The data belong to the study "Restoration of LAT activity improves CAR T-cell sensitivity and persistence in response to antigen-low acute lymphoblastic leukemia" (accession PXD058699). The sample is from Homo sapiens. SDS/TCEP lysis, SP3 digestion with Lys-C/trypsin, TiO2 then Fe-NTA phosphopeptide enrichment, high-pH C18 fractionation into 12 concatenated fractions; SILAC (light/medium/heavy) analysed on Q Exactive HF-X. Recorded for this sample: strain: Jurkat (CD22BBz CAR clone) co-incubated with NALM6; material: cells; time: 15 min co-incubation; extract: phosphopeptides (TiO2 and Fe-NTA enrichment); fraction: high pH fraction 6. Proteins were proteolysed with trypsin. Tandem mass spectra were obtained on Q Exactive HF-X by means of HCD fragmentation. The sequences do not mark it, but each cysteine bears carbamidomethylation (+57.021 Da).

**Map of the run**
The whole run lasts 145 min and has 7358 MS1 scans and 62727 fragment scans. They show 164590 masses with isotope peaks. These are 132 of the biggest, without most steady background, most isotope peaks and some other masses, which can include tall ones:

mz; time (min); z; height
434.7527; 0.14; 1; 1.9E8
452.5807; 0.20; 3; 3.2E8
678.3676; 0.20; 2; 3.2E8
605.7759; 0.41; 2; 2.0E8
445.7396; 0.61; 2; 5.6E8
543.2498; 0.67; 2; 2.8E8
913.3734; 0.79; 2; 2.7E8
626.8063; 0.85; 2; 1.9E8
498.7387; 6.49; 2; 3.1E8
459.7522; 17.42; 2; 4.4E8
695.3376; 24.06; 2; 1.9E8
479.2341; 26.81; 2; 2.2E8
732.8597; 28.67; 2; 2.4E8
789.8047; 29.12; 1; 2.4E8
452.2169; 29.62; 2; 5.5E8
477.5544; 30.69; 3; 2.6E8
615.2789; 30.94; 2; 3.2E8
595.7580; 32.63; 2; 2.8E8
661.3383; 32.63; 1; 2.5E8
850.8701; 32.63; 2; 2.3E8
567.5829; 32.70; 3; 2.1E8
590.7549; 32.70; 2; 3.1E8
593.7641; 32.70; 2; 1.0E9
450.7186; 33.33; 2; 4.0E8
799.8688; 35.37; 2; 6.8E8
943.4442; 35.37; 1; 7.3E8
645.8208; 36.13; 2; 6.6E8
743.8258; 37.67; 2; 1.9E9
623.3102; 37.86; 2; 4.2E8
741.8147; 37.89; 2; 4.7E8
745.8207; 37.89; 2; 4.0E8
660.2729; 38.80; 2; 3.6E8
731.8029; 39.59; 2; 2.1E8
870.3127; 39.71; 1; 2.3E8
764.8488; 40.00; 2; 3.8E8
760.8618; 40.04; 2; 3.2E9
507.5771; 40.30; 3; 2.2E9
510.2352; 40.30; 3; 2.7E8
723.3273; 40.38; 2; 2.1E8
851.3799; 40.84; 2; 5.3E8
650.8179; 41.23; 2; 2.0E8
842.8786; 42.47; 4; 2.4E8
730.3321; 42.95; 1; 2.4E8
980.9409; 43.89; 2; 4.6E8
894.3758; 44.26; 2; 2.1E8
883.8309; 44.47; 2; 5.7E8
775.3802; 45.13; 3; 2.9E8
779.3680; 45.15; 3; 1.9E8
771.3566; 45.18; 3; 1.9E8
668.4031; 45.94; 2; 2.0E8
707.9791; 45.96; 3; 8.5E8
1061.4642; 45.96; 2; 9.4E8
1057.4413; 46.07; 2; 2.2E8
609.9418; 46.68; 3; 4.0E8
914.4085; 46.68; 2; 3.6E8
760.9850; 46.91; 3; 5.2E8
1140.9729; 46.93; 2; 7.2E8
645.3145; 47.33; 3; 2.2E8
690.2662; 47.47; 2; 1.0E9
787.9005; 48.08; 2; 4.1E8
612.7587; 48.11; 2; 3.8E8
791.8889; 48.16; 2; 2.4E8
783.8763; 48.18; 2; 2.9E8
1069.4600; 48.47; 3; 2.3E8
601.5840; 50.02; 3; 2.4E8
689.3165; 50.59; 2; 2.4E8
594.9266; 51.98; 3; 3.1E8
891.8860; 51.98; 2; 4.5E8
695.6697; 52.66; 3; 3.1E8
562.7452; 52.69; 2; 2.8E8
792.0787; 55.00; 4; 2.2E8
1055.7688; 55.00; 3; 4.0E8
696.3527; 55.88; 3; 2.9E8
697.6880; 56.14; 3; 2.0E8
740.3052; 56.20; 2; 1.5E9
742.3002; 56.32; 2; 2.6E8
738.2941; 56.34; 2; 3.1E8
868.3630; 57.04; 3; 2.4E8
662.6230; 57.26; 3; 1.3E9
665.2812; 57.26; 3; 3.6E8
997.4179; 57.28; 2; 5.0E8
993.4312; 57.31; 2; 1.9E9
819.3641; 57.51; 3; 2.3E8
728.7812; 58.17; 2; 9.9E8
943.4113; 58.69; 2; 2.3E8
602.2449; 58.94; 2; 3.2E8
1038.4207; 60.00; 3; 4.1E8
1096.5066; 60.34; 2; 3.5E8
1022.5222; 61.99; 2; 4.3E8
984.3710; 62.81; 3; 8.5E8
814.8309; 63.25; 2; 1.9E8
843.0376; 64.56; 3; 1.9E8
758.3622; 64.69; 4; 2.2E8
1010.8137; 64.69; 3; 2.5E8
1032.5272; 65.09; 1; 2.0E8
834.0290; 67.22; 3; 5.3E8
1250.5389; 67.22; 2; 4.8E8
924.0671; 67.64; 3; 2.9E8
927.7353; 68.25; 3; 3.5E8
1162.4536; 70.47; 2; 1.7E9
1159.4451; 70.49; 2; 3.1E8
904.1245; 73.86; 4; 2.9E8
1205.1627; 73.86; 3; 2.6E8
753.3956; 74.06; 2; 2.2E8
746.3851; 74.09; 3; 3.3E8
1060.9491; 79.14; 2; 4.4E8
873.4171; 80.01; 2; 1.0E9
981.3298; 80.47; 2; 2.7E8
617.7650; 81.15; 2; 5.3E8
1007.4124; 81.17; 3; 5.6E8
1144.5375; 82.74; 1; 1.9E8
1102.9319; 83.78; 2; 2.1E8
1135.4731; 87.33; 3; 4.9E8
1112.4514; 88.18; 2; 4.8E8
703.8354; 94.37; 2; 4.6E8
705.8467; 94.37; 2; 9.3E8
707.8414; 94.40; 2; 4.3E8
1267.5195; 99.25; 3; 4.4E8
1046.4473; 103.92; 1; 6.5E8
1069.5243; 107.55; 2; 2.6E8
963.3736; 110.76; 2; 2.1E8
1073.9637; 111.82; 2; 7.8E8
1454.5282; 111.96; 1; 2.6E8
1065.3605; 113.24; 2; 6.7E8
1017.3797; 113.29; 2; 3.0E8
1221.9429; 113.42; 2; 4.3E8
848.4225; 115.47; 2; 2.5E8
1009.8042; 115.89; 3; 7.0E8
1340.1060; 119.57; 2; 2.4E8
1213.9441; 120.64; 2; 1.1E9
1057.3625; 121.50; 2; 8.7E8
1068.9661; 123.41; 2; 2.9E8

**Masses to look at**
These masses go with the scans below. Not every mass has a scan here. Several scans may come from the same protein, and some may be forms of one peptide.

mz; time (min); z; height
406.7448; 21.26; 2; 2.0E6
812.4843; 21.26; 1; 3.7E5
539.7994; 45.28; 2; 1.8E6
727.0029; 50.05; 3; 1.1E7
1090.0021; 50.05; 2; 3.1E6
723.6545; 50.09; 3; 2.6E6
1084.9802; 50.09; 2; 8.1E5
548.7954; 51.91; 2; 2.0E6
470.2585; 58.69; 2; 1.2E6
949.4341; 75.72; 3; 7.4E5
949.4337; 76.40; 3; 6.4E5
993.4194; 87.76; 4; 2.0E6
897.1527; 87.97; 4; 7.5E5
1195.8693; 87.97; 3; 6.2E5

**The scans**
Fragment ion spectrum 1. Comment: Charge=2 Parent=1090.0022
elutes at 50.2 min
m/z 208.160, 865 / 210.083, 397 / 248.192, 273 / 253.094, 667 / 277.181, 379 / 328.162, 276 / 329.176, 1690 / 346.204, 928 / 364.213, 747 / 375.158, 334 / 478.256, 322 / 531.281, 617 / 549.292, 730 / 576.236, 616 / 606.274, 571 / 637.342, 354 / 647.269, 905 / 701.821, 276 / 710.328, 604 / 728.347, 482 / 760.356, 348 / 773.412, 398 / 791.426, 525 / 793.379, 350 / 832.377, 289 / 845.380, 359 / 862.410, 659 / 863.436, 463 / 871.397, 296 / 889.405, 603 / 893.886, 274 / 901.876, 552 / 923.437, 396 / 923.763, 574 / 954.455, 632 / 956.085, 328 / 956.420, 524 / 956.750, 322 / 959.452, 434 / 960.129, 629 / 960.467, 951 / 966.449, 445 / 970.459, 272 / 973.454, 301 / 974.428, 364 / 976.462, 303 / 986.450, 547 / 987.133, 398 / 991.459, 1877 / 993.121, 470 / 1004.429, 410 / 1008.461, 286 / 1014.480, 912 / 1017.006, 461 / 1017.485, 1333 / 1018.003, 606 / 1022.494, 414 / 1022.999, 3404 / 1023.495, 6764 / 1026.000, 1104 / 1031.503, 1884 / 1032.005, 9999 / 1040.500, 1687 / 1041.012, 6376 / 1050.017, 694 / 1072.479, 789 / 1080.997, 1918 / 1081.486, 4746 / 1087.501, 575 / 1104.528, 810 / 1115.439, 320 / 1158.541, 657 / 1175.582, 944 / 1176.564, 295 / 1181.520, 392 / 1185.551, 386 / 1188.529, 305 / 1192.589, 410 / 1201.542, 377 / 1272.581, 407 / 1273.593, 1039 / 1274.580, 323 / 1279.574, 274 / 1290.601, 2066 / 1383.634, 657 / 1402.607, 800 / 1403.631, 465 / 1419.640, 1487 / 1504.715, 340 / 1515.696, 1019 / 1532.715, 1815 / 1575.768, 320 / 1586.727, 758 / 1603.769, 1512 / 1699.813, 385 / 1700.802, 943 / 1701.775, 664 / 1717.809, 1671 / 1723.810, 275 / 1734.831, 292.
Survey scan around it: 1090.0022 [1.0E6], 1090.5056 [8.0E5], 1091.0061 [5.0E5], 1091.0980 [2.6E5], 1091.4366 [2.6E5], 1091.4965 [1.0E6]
Sequence: QAQQER(+6.02)DELADEIANSS(+79.97)GK(+4.03) (95%)
From: Myosin-9 (MYH9, P35579)
Fragment matches:
* 208.160 = y(2)
* 375.158 = y(3)
* 576.236 = y(5)
* 647.269 = y(6)
* 760.356 = y(7)
* 889.405 = y(8)
* 1004.429 = y(9)
* 1188.529 = y(11)
* 1723.810 = y(15)
* 328.162 = b(3)
* 862.410 = b(7)
* 991.459 = b(8)
* 1104.528 = b(9)
* 1175.582 = b(10)
* 1290.601 = b(11)
* 1419.640 = b(12)
* 710.328 = b(12)^2+
* 1532.715 = b(13)
* 1603.769 = b(14)
* 1717.809 = b(15)
* 277.181 = y(3)-98
* 364.213 = y(4)-98
* 478.256 = y(5)-98
* 549.292 = y(6)-98
* 791.426 = y(8)-98
* 871.397 = y(8)-18
* 845.380 = b(7)-17
* 973.454 = b(8)-18
* 974.428 = b(8)-17
* 1087.501 = b(9)-17
* 1158.541 = b(10)-17
* 1272.581 = b(11)-18
* 1273.593 = b(11)-17
* 1402.607 = b(12)-17
* 701.821 = b(12)-17^2+
* 1515.696 = b(13)-17
* 1586.727 = b(14)-17
* 793.379 = b(14)-18^2+
* 1699.813 = b(15)-18
* 1700.802 = b(15)-17
* 1575.768 = a(14)
* 1041.012 = parent-98^2+
* 1080.997 = parent-18^2+
* 1081.486 = parent-17^2+

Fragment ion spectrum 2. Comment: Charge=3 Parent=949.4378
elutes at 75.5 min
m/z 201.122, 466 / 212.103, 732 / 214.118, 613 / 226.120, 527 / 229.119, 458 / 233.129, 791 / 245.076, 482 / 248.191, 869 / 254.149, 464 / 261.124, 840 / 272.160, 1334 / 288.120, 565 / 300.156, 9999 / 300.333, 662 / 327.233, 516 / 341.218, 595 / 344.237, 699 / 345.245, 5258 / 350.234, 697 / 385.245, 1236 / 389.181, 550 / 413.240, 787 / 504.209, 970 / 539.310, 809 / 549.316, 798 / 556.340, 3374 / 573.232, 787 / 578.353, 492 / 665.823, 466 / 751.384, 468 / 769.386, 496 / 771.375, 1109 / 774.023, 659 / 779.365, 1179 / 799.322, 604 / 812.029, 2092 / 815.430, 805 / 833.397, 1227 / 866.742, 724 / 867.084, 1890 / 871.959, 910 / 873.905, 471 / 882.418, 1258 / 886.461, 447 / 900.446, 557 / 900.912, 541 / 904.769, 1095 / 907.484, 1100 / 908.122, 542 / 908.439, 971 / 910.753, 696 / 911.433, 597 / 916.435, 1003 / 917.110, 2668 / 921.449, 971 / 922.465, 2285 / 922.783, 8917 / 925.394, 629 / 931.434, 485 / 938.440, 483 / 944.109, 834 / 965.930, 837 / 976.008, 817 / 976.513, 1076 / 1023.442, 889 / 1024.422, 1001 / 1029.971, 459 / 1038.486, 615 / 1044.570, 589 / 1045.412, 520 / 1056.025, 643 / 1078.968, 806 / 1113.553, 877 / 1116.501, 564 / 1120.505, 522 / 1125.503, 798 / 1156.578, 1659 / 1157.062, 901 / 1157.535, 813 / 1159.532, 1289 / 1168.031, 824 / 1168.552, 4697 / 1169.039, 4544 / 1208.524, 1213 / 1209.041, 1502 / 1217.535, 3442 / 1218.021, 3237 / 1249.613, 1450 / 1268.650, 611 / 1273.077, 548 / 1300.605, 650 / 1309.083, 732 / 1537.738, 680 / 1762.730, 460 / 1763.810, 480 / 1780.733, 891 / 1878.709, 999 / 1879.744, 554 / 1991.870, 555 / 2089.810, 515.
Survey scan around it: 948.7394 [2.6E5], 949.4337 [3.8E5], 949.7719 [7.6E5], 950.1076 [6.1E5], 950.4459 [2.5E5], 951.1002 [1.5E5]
Sequence: ADLIPYQDS(+79.97)PEGPDHSSASSGVPNPPK(+4.03) (99%)
From: General transcription factor 3C polypeptide 2 (GTF3C2, Q8WUA4)
Fragment matches:
* 248.191 = y(2)
* 345.245 = y(3)
* 556.340 = y(5)
* 1044.570 = y(11)
* 1268.650 = y(13)
* 1537.738 = y(16)
* 769.386 = y(16)^2+
* 882.418 = y(18)^2+
* 965.930 = y(19)^2+
* 1023.442 = y(20)^2+
* 1217.535 = y(23)^2+
* 300.156 = b(3)
* 413.240 = b(4)
* 916.435 = b(8)
* 1024.422 = b(19)^2+
* 327.233 = y(3)-18
* 539.310 = y(5)-17
* 873.905 = y(18)-17^2+
* 1038.486 = y(21)-98^2+
* 1078.968 = y(21)-17^2+
* 1168.552 = y(23)-98^2+
* 1208.524 = y(23)-18^2+
* 272.160 = a(3)
* 385.245 = a(4)
* 254.149 = internal GVP
* 389.181 = internal PYQ
* 504.209 = internal PYQD

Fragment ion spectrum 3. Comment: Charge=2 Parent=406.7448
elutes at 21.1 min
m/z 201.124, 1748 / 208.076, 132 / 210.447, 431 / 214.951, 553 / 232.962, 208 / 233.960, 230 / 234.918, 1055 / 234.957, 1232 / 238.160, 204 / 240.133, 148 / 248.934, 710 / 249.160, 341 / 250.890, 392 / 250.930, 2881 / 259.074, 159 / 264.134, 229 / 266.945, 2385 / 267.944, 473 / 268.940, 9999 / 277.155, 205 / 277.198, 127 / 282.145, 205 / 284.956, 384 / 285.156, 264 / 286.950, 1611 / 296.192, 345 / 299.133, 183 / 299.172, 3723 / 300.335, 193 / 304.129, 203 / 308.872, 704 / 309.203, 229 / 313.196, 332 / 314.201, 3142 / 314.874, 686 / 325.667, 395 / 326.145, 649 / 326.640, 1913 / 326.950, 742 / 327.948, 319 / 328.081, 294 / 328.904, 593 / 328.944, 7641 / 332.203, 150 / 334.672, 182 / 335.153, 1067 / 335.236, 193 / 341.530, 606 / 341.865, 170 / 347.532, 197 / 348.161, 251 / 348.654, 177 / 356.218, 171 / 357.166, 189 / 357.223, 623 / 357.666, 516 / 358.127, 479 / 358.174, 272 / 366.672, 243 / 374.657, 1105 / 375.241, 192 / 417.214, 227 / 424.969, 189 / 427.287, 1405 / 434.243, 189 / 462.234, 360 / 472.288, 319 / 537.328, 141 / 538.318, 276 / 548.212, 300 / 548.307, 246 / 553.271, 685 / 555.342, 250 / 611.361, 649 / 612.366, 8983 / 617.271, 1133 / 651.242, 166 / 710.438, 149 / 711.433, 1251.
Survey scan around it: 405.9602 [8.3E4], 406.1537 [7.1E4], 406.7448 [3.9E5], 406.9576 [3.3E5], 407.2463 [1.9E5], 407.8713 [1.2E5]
Sequence: TVGQLYK(+4.03) (99%)
From: Myosin-9 (MYH9, P35579) (or a close relative)
Fragment matches:
* 314.201 = y(2)
* 427.287 = y(3)
* 555.342 = y(4)
* 612.366 = y(5)
* 711.433 = y(6)
* 356.218 = y(6)^2+
* 201.124 = b(2)
* 296.192 = y(2)-18
* 538.318 = y(4)-17
* 240.133 = b(3)-18
* 285.156 = internal VGQ
* 299.172 = internal GQL
* 462.234 = internal GQLY

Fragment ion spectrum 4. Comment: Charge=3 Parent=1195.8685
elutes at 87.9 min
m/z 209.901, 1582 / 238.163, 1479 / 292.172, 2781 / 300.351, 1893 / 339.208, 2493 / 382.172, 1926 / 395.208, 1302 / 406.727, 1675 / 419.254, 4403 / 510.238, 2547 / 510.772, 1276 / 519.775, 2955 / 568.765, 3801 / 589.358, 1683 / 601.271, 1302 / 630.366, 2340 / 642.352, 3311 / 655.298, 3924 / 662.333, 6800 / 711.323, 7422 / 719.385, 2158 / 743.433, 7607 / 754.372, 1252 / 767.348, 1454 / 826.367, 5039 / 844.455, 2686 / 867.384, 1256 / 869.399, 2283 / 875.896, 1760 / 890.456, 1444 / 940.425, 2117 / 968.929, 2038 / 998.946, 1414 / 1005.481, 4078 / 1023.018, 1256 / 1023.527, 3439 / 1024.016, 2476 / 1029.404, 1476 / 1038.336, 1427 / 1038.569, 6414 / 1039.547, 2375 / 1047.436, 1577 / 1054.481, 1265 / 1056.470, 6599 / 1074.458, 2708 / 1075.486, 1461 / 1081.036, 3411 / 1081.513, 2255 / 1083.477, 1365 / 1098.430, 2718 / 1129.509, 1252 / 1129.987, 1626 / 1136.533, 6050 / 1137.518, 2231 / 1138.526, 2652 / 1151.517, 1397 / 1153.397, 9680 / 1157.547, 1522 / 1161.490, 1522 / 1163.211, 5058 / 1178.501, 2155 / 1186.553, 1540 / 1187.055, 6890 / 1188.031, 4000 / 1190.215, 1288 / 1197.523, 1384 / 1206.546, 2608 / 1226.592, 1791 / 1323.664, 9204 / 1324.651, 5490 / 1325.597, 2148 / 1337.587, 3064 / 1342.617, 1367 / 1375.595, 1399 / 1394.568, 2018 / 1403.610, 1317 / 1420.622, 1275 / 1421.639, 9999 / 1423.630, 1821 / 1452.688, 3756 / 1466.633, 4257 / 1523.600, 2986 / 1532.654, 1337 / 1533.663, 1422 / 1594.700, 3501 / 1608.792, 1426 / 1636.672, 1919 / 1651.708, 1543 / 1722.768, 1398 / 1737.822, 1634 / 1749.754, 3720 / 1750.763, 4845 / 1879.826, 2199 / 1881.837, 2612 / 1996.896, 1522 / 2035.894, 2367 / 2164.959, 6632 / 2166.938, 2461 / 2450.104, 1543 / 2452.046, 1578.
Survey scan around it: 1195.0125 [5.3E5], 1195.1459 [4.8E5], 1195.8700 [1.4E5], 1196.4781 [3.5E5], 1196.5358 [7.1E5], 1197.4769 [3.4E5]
Sequence: R(+6.02)EPLQMEDSNMEQGVEGVEPGMPES(+79.97)PGHLTGR(+6.02) (99%)
From: Bromo adjacent homology domain-containing 1 protein (BAHD1, Q8TBE0)
Fragment matches:
* 238.163 = y(2)
* 339.208 = y(3)
* 589.358 = y(5)
* 743.433 = y(7)
* 1136.533 = y(10)
* 568.765 = y(10)^2+
* 1421.639 = y(13)
* 711.323 = y(13)^2+
* 292.172 = b(2)
* 630.366 = b(5)
* 890.456 = b(7)
* 1005.481 = b(8)
* 1206.546 = b(10)
* 1337.587 = b(11)
* 1466.633 = b(12)
* 1594.700 = b(13)
* 1651.708 = b(14)
* 826.367 = b(14)^2+
* 1750.763 = b(15)
* 875.896 = b(15)^2+
* 1879.826 = b(16)
* 940.425 = b(16)^2+
* 968.929 = b(17)^2+
* 2035.894 = b(18)
* 2164.959 = b(19)
* 2450.104 = b(22)
* 406.727 = y(8)-98^2+
* 519.775 = y(10)-98^2+
* 1226.592 = y(12)-98
* 1323.664 = y(13)-98
* 1403.610 = y(13)-18
* 662.333 = y(13)-98^2+
* 1452.688 = y(14)-98
* 1532.654 = y(14)-18
* 1533.663 = y(14)-17
* 1608.792 = y(16)-98
* 1737.822 = y(17)-98
* 1075.486 = b(9)-17
* 867.384 = b(15)-17^2+
* 1074.458 = b(19)-17^2+
* 1151.517 = b(21)-17^2+
* 1163.211 = parent-98^3+

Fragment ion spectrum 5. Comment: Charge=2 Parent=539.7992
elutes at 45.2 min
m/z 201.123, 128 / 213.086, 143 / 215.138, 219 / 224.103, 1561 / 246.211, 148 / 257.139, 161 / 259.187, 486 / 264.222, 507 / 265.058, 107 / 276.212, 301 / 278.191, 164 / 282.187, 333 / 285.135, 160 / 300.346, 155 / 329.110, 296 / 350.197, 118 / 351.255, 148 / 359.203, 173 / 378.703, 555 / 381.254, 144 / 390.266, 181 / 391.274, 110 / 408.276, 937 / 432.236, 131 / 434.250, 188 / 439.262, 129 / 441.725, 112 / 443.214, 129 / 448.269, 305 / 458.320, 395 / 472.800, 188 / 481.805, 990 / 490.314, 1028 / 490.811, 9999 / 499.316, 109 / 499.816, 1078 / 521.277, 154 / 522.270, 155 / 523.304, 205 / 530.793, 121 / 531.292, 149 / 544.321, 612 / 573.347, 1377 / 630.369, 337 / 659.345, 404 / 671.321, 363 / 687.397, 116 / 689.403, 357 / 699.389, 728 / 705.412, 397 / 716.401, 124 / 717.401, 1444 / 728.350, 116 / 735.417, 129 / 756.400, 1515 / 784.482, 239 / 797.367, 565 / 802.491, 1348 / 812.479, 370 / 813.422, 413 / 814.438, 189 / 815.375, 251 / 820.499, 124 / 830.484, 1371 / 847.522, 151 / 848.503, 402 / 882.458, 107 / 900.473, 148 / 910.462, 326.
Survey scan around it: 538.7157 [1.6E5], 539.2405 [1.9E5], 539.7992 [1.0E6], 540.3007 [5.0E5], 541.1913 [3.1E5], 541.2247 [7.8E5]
Sequence: IR(+6.02)LS(+79.97)DGSLK(+4.03) (99%)
From: General transcription factor 3C polypeptide 2 (GTF3C2, Q8WUA4)
Fragment matches:
* 264.222 = y(2)
* 351.255 = y(3)
* 408.276 = y(4)
* 523.304 = y(5)
* 276.212 = b(2)
* 671.321 = b(5)
* 728.350 = b(6)
* 815.375 = b(7)
* 246.211 = y(2)-18
* 390.266 = y(4)-18
* 705.412 = y(7)-98
* 259.187 = b(2)-17
* 458.320 = b(4)-98
* 573.347 = b(5)-98
* 630.369 = b(6)-98
* 717.401 = b(7)-98
* 797.367 = b(7)-18
* 359.203 = b(7)-98^2+
* 830.484 = b(8)-98
* 490.811 = parent-98^2+
* 530.793 = parent-18^2+
* 201.123 = internal SL
* 443.214 = internal R(+6.02)LS(+79.97)
* 531.292 = parent-18^2+ isotope

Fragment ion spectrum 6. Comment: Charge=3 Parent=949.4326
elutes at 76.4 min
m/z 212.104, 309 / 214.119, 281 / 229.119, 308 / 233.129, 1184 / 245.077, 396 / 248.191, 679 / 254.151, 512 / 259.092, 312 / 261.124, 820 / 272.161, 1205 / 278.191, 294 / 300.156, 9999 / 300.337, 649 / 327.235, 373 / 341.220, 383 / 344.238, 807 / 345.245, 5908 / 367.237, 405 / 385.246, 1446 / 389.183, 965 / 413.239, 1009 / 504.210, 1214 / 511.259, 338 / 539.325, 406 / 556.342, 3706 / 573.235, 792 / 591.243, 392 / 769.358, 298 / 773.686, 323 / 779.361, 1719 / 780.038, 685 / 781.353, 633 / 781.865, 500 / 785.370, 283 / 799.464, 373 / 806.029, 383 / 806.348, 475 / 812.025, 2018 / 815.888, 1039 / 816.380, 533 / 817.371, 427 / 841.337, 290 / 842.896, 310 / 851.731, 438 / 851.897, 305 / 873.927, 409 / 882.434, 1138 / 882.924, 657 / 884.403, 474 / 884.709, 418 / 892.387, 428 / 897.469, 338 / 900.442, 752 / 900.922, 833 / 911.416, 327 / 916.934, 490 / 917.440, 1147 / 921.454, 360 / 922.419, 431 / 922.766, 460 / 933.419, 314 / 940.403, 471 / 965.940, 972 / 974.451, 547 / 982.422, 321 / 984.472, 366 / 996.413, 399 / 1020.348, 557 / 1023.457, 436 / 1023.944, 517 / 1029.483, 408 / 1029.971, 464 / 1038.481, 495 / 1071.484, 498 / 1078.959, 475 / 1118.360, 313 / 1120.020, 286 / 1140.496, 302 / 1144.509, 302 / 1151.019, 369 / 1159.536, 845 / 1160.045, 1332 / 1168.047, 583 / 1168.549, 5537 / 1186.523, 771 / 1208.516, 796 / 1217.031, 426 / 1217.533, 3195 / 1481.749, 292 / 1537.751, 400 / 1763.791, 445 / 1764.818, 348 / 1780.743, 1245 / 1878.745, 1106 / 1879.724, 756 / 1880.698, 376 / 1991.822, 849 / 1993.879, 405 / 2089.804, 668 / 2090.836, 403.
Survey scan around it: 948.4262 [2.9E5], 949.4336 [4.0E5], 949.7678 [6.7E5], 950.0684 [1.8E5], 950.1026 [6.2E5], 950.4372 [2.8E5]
Sequence: ADLIPYQDS(+79.97)PEGPDHSSASSGVPNPPK(+4.03) (40%) / ADLIPYQDSPEGPDHSSAS(+79.97)SGVPNPPK(+4.03) (20%) / ADLIPYQDSPEGPDHSS(+79.97)ASSGVPNPPK(+4.03) (15%) / ADLIPYQDSPEGPDHS(+79.97)SASSGVPNPPK(+4.03) (10%)
From: General transcription factor 3C polypeptide 2 (GTF3C2, Q8WUA4)
Fragment matches (first sequence):
* 248.191 = y(2)
* 345.245 = y(3)
* 556.342 = y(5)
* 799.464 = y(8)
* 1537.751 = y(16)
* 882.434 = y(18)^2+
* 1217.533 = y(23)^2+
* 300.156 = b(3)
* 413.239 = b(4)
* 327.235 = y(3)-18
* 873.927 = y(18)-17^2+
* 916.934 = y(19)-98^2+
* 974.451 = y(20)-98^2+
* 1038.481 = y(21)-98^2+
* 1078.959 = y(21)-17^2+
* 1120.020 = y(22)-98^2+
* 1168.549 = y(23)-98^2+
* 272.161 = a(3)
* 385.246 = a(4)
* 212.104 = internal PN
* 229.119 = internal DL
* 233.129 = internal PY-28
* 254.151 = internal GVP
* 261.124 = internal PY
* 389.183 = internal PYQ
* 504.210 = internal PYQD

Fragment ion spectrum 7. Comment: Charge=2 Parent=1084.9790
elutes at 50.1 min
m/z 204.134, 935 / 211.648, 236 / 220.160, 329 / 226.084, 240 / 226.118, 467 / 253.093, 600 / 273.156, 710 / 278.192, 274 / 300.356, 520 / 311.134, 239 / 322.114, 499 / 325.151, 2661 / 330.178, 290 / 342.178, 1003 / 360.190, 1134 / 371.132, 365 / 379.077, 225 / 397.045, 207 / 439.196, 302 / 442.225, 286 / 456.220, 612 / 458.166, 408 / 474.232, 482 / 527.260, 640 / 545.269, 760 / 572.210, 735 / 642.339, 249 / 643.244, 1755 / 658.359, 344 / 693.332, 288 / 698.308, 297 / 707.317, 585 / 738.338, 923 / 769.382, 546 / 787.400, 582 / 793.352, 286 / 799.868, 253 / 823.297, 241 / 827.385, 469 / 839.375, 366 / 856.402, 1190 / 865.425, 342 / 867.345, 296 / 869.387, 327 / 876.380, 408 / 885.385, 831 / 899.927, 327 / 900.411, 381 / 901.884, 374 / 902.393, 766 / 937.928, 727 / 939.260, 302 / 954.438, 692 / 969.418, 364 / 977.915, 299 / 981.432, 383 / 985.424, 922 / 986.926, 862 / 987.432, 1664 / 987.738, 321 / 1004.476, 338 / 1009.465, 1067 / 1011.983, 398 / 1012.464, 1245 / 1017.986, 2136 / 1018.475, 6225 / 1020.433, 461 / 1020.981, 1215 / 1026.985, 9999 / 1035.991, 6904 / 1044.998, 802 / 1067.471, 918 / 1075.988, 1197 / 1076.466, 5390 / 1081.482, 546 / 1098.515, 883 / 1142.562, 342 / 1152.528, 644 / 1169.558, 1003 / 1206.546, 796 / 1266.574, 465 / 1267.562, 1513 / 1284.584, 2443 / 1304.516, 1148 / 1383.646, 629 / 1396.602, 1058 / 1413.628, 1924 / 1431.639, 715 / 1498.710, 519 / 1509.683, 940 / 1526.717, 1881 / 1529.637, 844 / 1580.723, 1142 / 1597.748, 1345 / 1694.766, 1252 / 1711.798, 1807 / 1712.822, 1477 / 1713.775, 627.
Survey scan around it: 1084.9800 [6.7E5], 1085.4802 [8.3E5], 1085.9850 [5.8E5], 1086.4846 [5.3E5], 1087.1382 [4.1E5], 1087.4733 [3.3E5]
Sequence: QAQQERDELADEIANSS(+79.97)GK (98%)
From: Myosin-9 (MYH9, P35579)
Fragment matches:
* 204.134 = y(2)
* 371.132 = y(3)
* 458.166 = y(4)
* 572.210 = y(5)
* 643.244 = y(6)
* 885.385 = y(8)
* 456.220 = b(4)
* 856.402 = b(7)
* 985.424 = b(8)
* 1098.515 = b(9)
* 1169.558 = b(10)
* 1284.584 = b(11)
* 1413.628 = b(12)
* 707.317 = b(12)^2+
* 1526.717 = b(13)
* 1597.748 = b(14)
* 1711.798 = b(15)
* 899.927 = b(16)^2+
* 273.156 = y(3)-98
* 360.190 = y(4)-98
* 474.232 = y(5)-98
* 545.269 = y(6)-98
* 658.359 = y(7)-98
* 787.400 = y(8)-98
* 311.134 = b(3)-17
* 439.196 = b(4)-17
* 839.375 = b(7)-17
* 1081.482 = b(9)-17
* 1152.528 = b(10)-17
* 1266.574 = b(11)-18
* 1267.562 = b(11)-17
* 1396.602 = b(12)-17
* 698.308 = b(12)-18^2+
* 1509.683 = b(13)-17
* 1580.723 = b(14)-17
* 1694.766 = b(15)-17
* 1498.710 = a(13)
* 1035.991 = parent-98^2+
* 1075.988 = parent-18^2+
* 1076.466 = parent-17^2+

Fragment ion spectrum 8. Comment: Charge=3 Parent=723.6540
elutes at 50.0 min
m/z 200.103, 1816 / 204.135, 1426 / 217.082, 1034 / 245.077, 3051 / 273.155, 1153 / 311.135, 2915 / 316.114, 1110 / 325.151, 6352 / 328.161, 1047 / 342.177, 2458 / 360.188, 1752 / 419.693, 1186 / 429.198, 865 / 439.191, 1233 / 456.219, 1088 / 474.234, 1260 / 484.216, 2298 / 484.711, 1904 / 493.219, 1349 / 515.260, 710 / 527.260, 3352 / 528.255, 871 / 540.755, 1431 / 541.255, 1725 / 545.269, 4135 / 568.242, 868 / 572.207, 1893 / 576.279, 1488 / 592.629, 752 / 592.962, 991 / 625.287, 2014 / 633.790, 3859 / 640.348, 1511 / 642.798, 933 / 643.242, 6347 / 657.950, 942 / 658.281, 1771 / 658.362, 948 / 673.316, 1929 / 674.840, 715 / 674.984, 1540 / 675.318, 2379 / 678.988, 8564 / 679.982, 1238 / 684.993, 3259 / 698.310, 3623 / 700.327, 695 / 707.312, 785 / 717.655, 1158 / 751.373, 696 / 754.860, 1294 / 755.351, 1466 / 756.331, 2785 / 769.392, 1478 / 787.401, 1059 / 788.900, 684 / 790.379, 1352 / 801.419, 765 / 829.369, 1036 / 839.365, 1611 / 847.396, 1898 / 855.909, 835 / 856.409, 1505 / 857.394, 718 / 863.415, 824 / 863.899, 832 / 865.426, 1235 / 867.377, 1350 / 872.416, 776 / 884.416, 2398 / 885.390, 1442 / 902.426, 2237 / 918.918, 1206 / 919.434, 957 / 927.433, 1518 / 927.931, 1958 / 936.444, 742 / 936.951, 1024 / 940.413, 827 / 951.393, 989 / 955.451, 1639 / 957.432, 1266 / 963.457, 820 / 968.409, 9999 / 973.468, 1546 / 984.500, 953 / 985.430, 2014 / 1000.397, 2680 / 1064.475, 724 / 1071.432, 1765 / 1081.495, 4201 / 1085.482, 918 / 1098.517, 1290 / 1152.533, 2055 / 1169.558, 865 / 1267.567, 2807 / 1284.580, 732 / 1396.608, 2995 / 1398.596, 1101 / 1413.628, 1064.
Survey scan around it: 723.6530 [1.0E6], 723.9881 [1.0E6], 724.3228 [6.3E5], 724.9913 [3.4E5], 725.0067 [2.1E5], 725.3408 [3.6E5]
Same neutral mass as scan 7, in a different charge state and at about the same time. Recurring here: scan 7's b(9), b(10), b(11), b(12), b(12)^2+, y(2), y(5) and y(6).
Sequence: QAQQERDELADEIANSS(+79.97)GK (85%) / QAQQERDELADEIANS(+79.97)SGK (10%)
From: Myosin-9 (MYH9, P35579)
Fragment matches (first sequence):
* 204.135 = y(2)
* 572.207 = y(5)
* 643.242 = y(6)
* 756.331 = y(7)
* 1000.397 = y(9)
* 1071.432 = y(10)
* 200.103 = b(2)
* 328.161 = b(3)
* 456.219 = b(4)
* 985.430 = b(8)
* 493.219 = b(8)^2+
* 1098.517 = b(9)
* 1169.558 = b(10)
* 1284.580 = b(11)
* 642.798 = b(11)^2+
* 1413.628 = b(12)
* 707.312 = b(12)^2+
* 856.409 = b(15)^2+
* 273.155 = y(3)-98
* 360.188 = y(4)-98
* 474.234 = y(5)-98
* 545.269 = y(6)-98
* 658.362 = y(7)-98
* 787.401 = y(8)-98
* 902.426 = y(9)-98
* 973.468 = y(10)-98
* 872.416 = y(16)-98^2+
* 936.444 = y(17)-98^2+
* 311.135 = b(3)-17
* 439.191 = b(4)-17
* 568.242 = b(5)-17
* 839.365 = b(7)-17
* 419.693 = b(7)-18^2+
* 968.409 = b(8)-17
* 484.216 = b(8)-18^2+
* 484.711 = b(8)-17^2+
* 1081.495 = b(9)-17
* 540.755 = b(9)-18^2+
* 541.255 = b(9)-17^2+
* 1152.533 = b(10)-17
* 576.279 = b(10)-18^2+
* 1267.567 = b(11)-17
* 633.790 = b(11)-18^2+
* 1396.608 = b(12)-17
* 698.310 = b(12)-18^2+
* 754.860 = b(13)-18^2+
* 755.351 = b(13)-17^2+
* 790.379 = b(14)-18^2+
* 847.396 = b(15)-18^2+
* 957.432 = a(8)
* 717.655 = parent-18^3+
* 217.082 = internal DE-28
* 245.077 = internal DE
* 316.114 = internal ADE
* 429.198 = internal DELA
* 936.951 = y(17)-98^2+ isotope

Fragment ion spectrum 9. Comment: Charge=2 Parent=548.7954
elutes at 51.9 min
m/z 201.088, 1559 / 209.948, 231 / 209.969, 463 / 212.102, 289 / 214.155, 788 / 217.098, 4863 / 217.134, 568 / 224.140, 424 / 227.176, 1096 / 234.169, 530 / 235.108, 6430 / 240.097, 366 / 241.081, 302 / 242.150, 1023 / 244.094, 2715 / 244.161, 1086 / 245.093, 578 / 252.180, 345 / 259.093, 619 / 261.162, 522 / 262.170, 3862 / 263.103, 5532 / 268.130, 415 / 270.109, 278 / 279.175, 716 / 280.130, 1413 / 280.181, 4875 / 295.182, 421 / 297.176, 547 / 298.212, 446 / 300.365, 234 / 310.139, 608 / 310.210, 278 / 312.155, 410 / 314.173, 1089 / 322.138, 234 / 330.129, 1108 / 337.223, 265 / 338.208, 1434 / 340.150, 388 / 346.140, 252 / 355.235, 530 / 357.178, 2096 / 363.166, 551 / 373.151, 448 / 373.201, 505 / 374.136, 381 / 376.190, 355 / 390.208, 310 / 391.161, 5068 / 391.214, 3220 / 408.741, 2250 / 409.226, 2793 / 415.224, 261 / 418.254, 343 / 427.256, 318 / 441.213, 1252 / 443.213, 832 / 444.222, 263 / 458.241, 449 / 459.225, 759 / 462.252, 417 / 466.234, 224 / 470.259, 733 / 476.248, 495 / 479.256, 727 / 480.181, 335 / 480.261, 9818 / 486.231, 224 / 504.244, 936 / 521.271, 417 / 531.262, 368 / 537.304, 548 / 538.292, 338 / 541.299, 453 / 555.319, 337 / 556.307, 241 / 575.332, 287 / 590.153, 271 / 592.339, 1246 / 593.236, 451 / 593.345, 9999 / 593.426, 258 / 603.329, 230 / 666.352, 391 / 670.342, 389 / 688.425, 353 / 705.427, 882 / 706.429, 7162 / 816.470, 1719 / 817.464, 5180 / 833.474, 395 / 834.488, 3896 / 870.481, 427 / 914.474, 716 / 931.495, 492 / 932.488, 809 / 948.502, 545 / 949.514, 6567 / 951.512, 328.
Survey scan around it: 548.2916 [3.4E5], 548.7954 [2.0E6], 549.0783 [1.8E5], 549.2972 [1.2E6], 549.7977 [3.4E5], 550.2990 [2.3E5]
Sequence: FDQLLAEEK(+4.03) (99%)
From: Myosin-9 (MYH9, P35579) (or a close relative)
Fragment matches:
* 280.181 = y(2)
* 409.226 = y(3)
* 480.261 = y(4)
* 593.345 = y(5)
* 297.176 = y(5)^2+
* 706.429 = y(6)
* 834.488 = y(7)
* 949.514 = y(8)
* 263.103 = b(2)
* 391.161 = b(3)
* 504.244 = b(4)
* 262.170 = y(2)-18
* 391.214 = y(3)-18
* 462.252 = y(4)-18
* 575.332 = y(5)-18
* 688.425 = y(6)-18
* 816.470 = y(7)-18
* 817.464 = y(7)-17
* 408.741 = y(7)-18^2+
* 932.488 = y(8)-17
* 245.093 = b(2)-18
* 373.151 = b(3)-18
* 374.136 = b(3)-17
* 486.231 = b(4)-18
* 235.108 = a(2)
* 363.166 = a(3)
* 476.248 = a(4)
* 201.088 = internal AE
* 214.155 = internal QL-28
* 227.176 = internal LL
* 241.081 = internal EE-18
* 242.150 = internal QL
* 244.094 = internal DQ
* 259.093 = internal EE
* 298.212 = internal LLA
* 314.173 = internal LAE
* 330.129 = internal AEE
* 355.235 = internal QLL
* 357.178 = internal DQL
* 427.256 = internal LLAE
* 443.213 = internal LAEE
* 470.259 = internal DQLL

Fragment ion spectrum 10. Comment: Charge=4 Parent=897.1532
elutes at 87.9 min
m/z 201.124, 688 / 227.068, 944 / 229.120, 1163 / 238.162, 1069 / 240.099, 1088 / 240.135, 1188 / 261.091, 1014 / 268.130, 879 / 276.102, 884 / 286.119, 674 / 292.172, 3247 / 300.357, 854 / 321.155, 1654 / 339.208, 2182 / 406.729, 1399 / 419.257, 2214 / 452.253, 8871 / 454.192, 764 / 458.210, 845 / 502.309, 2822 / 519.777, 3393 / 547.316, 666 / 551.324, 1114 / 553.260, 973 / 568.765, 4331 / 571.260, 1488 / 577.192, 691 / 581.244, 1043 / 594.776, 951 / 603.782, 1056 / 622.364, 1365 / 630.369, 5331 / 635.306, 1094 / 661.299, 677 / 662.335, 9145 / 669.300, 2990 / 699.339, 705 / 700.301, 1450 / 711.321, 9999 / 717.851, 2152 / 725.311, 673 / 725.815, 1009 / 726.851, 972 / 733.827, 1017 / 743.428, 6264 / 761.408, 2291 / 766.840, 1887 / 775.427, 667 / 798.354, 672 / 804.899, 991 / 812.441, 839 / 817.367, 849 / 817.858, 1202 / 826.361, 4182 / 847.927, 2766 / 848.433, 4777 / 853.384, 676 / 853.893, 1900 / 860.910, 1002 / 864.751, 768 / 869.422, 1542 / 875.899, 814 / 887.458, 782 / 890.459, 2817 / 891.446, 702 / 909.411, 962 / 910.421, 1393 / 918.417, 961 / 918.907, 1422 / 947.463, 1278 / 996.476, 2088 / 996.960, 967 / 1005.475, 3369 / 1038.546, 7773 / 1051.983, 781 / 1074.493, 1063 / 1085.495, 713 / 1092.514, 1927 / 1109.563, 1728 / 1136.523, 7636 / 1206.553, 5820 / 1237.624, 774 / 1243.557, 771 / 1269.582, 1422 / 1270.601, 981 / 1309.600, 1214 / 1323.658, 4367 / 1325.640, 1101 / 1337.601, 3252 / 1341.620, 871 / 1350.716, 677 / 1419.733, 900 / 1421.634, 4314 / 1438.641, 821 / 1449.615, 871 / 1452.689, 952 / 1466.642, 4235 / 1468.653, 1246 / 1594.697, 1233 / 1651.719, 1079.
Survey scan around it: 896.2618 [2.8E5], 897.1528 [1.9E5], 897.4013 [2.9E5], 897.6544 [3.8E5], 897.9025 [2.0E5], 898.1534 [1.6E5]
The same neutral mass as scan 4, at another charge and at about the same time. Recurring here: scan 4's b(15)^2+, y(2), y(3), y(7), y(10), y(10)^2+, y(13) and y(13)^2+.
Sequence: R(+6.02)EPLQMEDSNMEQGVEGVEPGMPES(+79.97)PGHLTGR(+6.02) (99%)
From: Bromo adjacent homology domain-containing 1 protein (BAHD1, Q8TBE0)
Fragment matches:
* 238.162 = y(2)
* 339.208 = y(3)
* 743.428 = y(7)
* 910.421 = y(8)
* 1136.523 = y(10)
* 568.765 = y(10)^2+
* 1421.634 = y(13)
* 711.321 = y(13)^2+
* 853.893 = y(16)^2+
* 918.417 = y(17)^2+
* 292.172 = b(2)
* 502.309 = b(4)
* 630.369 = b(5)
* 761.408 = b(6)
* 890.459 = b(7)
* 1005.475 = b(8)
* 1092.514 = b(9)
* 1206.553 = b(10)
* 603.782 = b(10)^2+
* 1337.601 = b(11)
* 669.300 = b(11)^2+
* 1466.642 = b(12)
* 733.827 = b(12)^2+
* 1594.697 = b(13)
* 1651.719 = b(14)
* 826.361 = b(14)^2+
* 875.899 = b(15)^2+
* 812.441 = y(8)-98
* 406.729 = y(8)-98^2+
* 1038.546 = y(10)-98
* 519.777 = y(10)-98^2+
* 1323.658 = y(13)-98
* 662.335 = y(13)-98^2+
* 1452.689 = y(14)-98
* 726.851 = y(14)-98^2+
* 766.840 = y(14)-18^2+
* 804.899 = y(16)-98^2+
* 869.422 = y(17)-98^2+
* 909.411 = y(17)-18^2+
* 947.463 = y(19)-98^2+
* 1051.983 = y(20)-17^2+
* 1074.493 = b(9)-18
* 594.776 = b(10)-18^2+
* 1449.615 = b(12)-17
* 725.311 = b(12)-17^2+
* 817.367 = b(14)-18^2+
* 817.858 = b(14)-17^2+
* 1309.600 = a(11)
* 1438.641 = a(12)
* 201.124 = internal VE-28
* 229.120 = internal VE
* 261.091 = internal ME
* 725.815 = b(12)-17^2+ isotope

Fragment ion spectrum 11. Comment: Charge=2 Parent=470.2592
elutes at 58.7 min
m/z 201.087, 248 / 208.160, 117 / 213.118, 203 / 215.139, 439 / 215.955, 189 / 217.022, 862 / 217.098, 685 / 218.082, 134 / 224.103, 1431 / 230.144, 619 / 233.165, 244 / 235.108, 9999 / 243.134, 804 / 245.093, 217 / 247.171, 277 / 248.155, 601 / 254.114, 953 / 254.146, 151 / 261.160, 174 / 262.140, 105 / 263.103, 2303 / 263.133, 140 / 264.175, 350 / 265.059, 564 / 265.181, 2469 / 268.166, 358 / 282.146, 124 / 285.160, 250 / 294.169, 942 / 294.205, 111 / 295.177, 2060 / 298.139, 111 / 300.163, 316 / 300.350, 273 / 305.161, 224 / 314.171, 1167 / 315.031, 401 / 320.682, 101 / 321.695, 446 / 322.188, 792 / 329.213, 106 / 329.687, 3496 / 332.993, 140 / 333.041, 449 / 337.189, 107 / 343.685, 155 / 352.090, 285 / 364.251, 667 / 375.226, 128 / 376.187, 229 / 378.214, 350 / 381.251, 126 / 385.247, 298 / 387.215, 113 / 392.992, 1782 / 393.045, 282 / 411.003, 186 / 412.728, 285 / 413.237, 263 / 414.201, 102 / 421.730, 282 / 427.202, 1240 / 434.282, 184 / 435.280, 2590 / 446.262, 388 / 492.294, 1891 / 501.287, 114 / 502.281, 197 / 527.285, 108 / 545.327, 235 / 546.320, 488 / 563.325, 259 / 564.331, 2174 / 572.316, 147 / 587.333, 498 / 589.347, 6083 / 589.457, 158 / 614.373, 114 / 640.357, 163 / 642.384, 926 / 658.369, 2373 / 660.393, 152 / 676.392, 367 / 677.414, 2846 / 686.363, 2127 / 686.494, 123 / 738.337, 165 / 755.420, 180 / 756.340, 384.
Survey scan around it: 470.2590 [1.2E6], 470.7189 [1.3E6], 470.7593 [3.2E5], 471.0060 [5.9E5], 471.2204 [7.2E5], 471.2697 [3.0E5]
Sequence: DFLEAVNK(+4.03) (99%)
From: 26S proteasome regulatory subunit 7 (PSMC2, P35998)
Fragment matches:
* 265.181 = y(2)
* 364.251 = y(3)
* 564.331 = y(5)
* 677.414 = y(6)
* 263.103 = b(2)
* 376.187 = b(3)
* 247.171 = y(2)-18
* 248.155 = y(2)-17
* 546.320 = y(5)-18
* 660.393 = y(6)-17
* 245.093 = b(2)-18
* 235.108 = a(2)
* 314.171 = internal LEA
* 413.237 = internal LEAV
* 414.201 = internal EAVN

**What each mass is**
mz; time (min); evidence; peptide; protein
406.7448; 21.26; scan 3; TVGQLYK(+4.03); MYH9 (or a close relative)
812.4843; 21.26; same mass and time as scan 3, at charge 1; TVGQLYK(+4.03); MYH9 (or a close relative)
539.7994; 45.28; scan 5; IR(+6.02)LS(+79.97)DGSLK(+4.03); GTF3C2
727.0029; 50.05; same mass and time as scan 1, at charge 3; QAQQER(+6.02)DELADEIANSS(+79.97)GK(+4.03); MYH9
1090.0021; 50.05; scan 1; QAQQER(+6.02)DELADEIANSS(+79.97)GK(+4.03); MYH9
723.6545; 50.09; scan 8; QAQQERDELADEIANSS(+79.97)GK (site uncertain); MYH9
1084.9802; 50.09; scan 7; QAQQERDELADEIANSS(+79.97)GK; MYH9
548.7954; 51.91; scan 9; FDQLLAEEK(+4.03); MYH9 (or a close relative)
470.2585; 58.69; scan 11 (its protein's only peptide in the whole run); DFLEAVNK(+4.03); PSMC2 (rests on one peptide)
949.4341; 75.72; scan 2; ADLIPYQDS(+79.97)PEGPDHSSASSGVPNPPK(+4.03); GTF3C2
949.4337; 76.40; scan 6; ADLIPYQDS(+79.97)PEGPDHSSASSGVPNPPK(+4.03) (site uncertain); GTF3C2
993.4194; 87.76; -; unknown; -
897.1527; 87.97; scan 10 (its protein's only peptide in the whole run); R(+6.02)EPLQMEDSNMEQGVEGVEPGMPES(+79.97)PGHLTGR(+6.02); BAHD1 (rests on one peptide)
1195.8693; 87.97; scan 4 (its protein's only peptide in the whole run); R(+6.02)EPLQMEDSNMEQGVEGVEPGMPES(+79.97)PGHLTGR(+6.02); BAHD1 (rests on one peptide)

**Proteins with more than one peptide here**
- Scans 1, 3, 7, 8 and 9: 3 peptides of Myosin-9 (MYH9, P35579). These scans cover residues 645-651, 1446-1454 and 1698-1716 of its 1960 residues. 2 of the peptides could also come from a close relative.
- Scans 2, 5 and 6: 2 peptides of General transcription factor 3C polypeptide 2 (GTF3C2, Q8WUA4). These scans cover residues 594-602 and 757-783 of its 911 residues.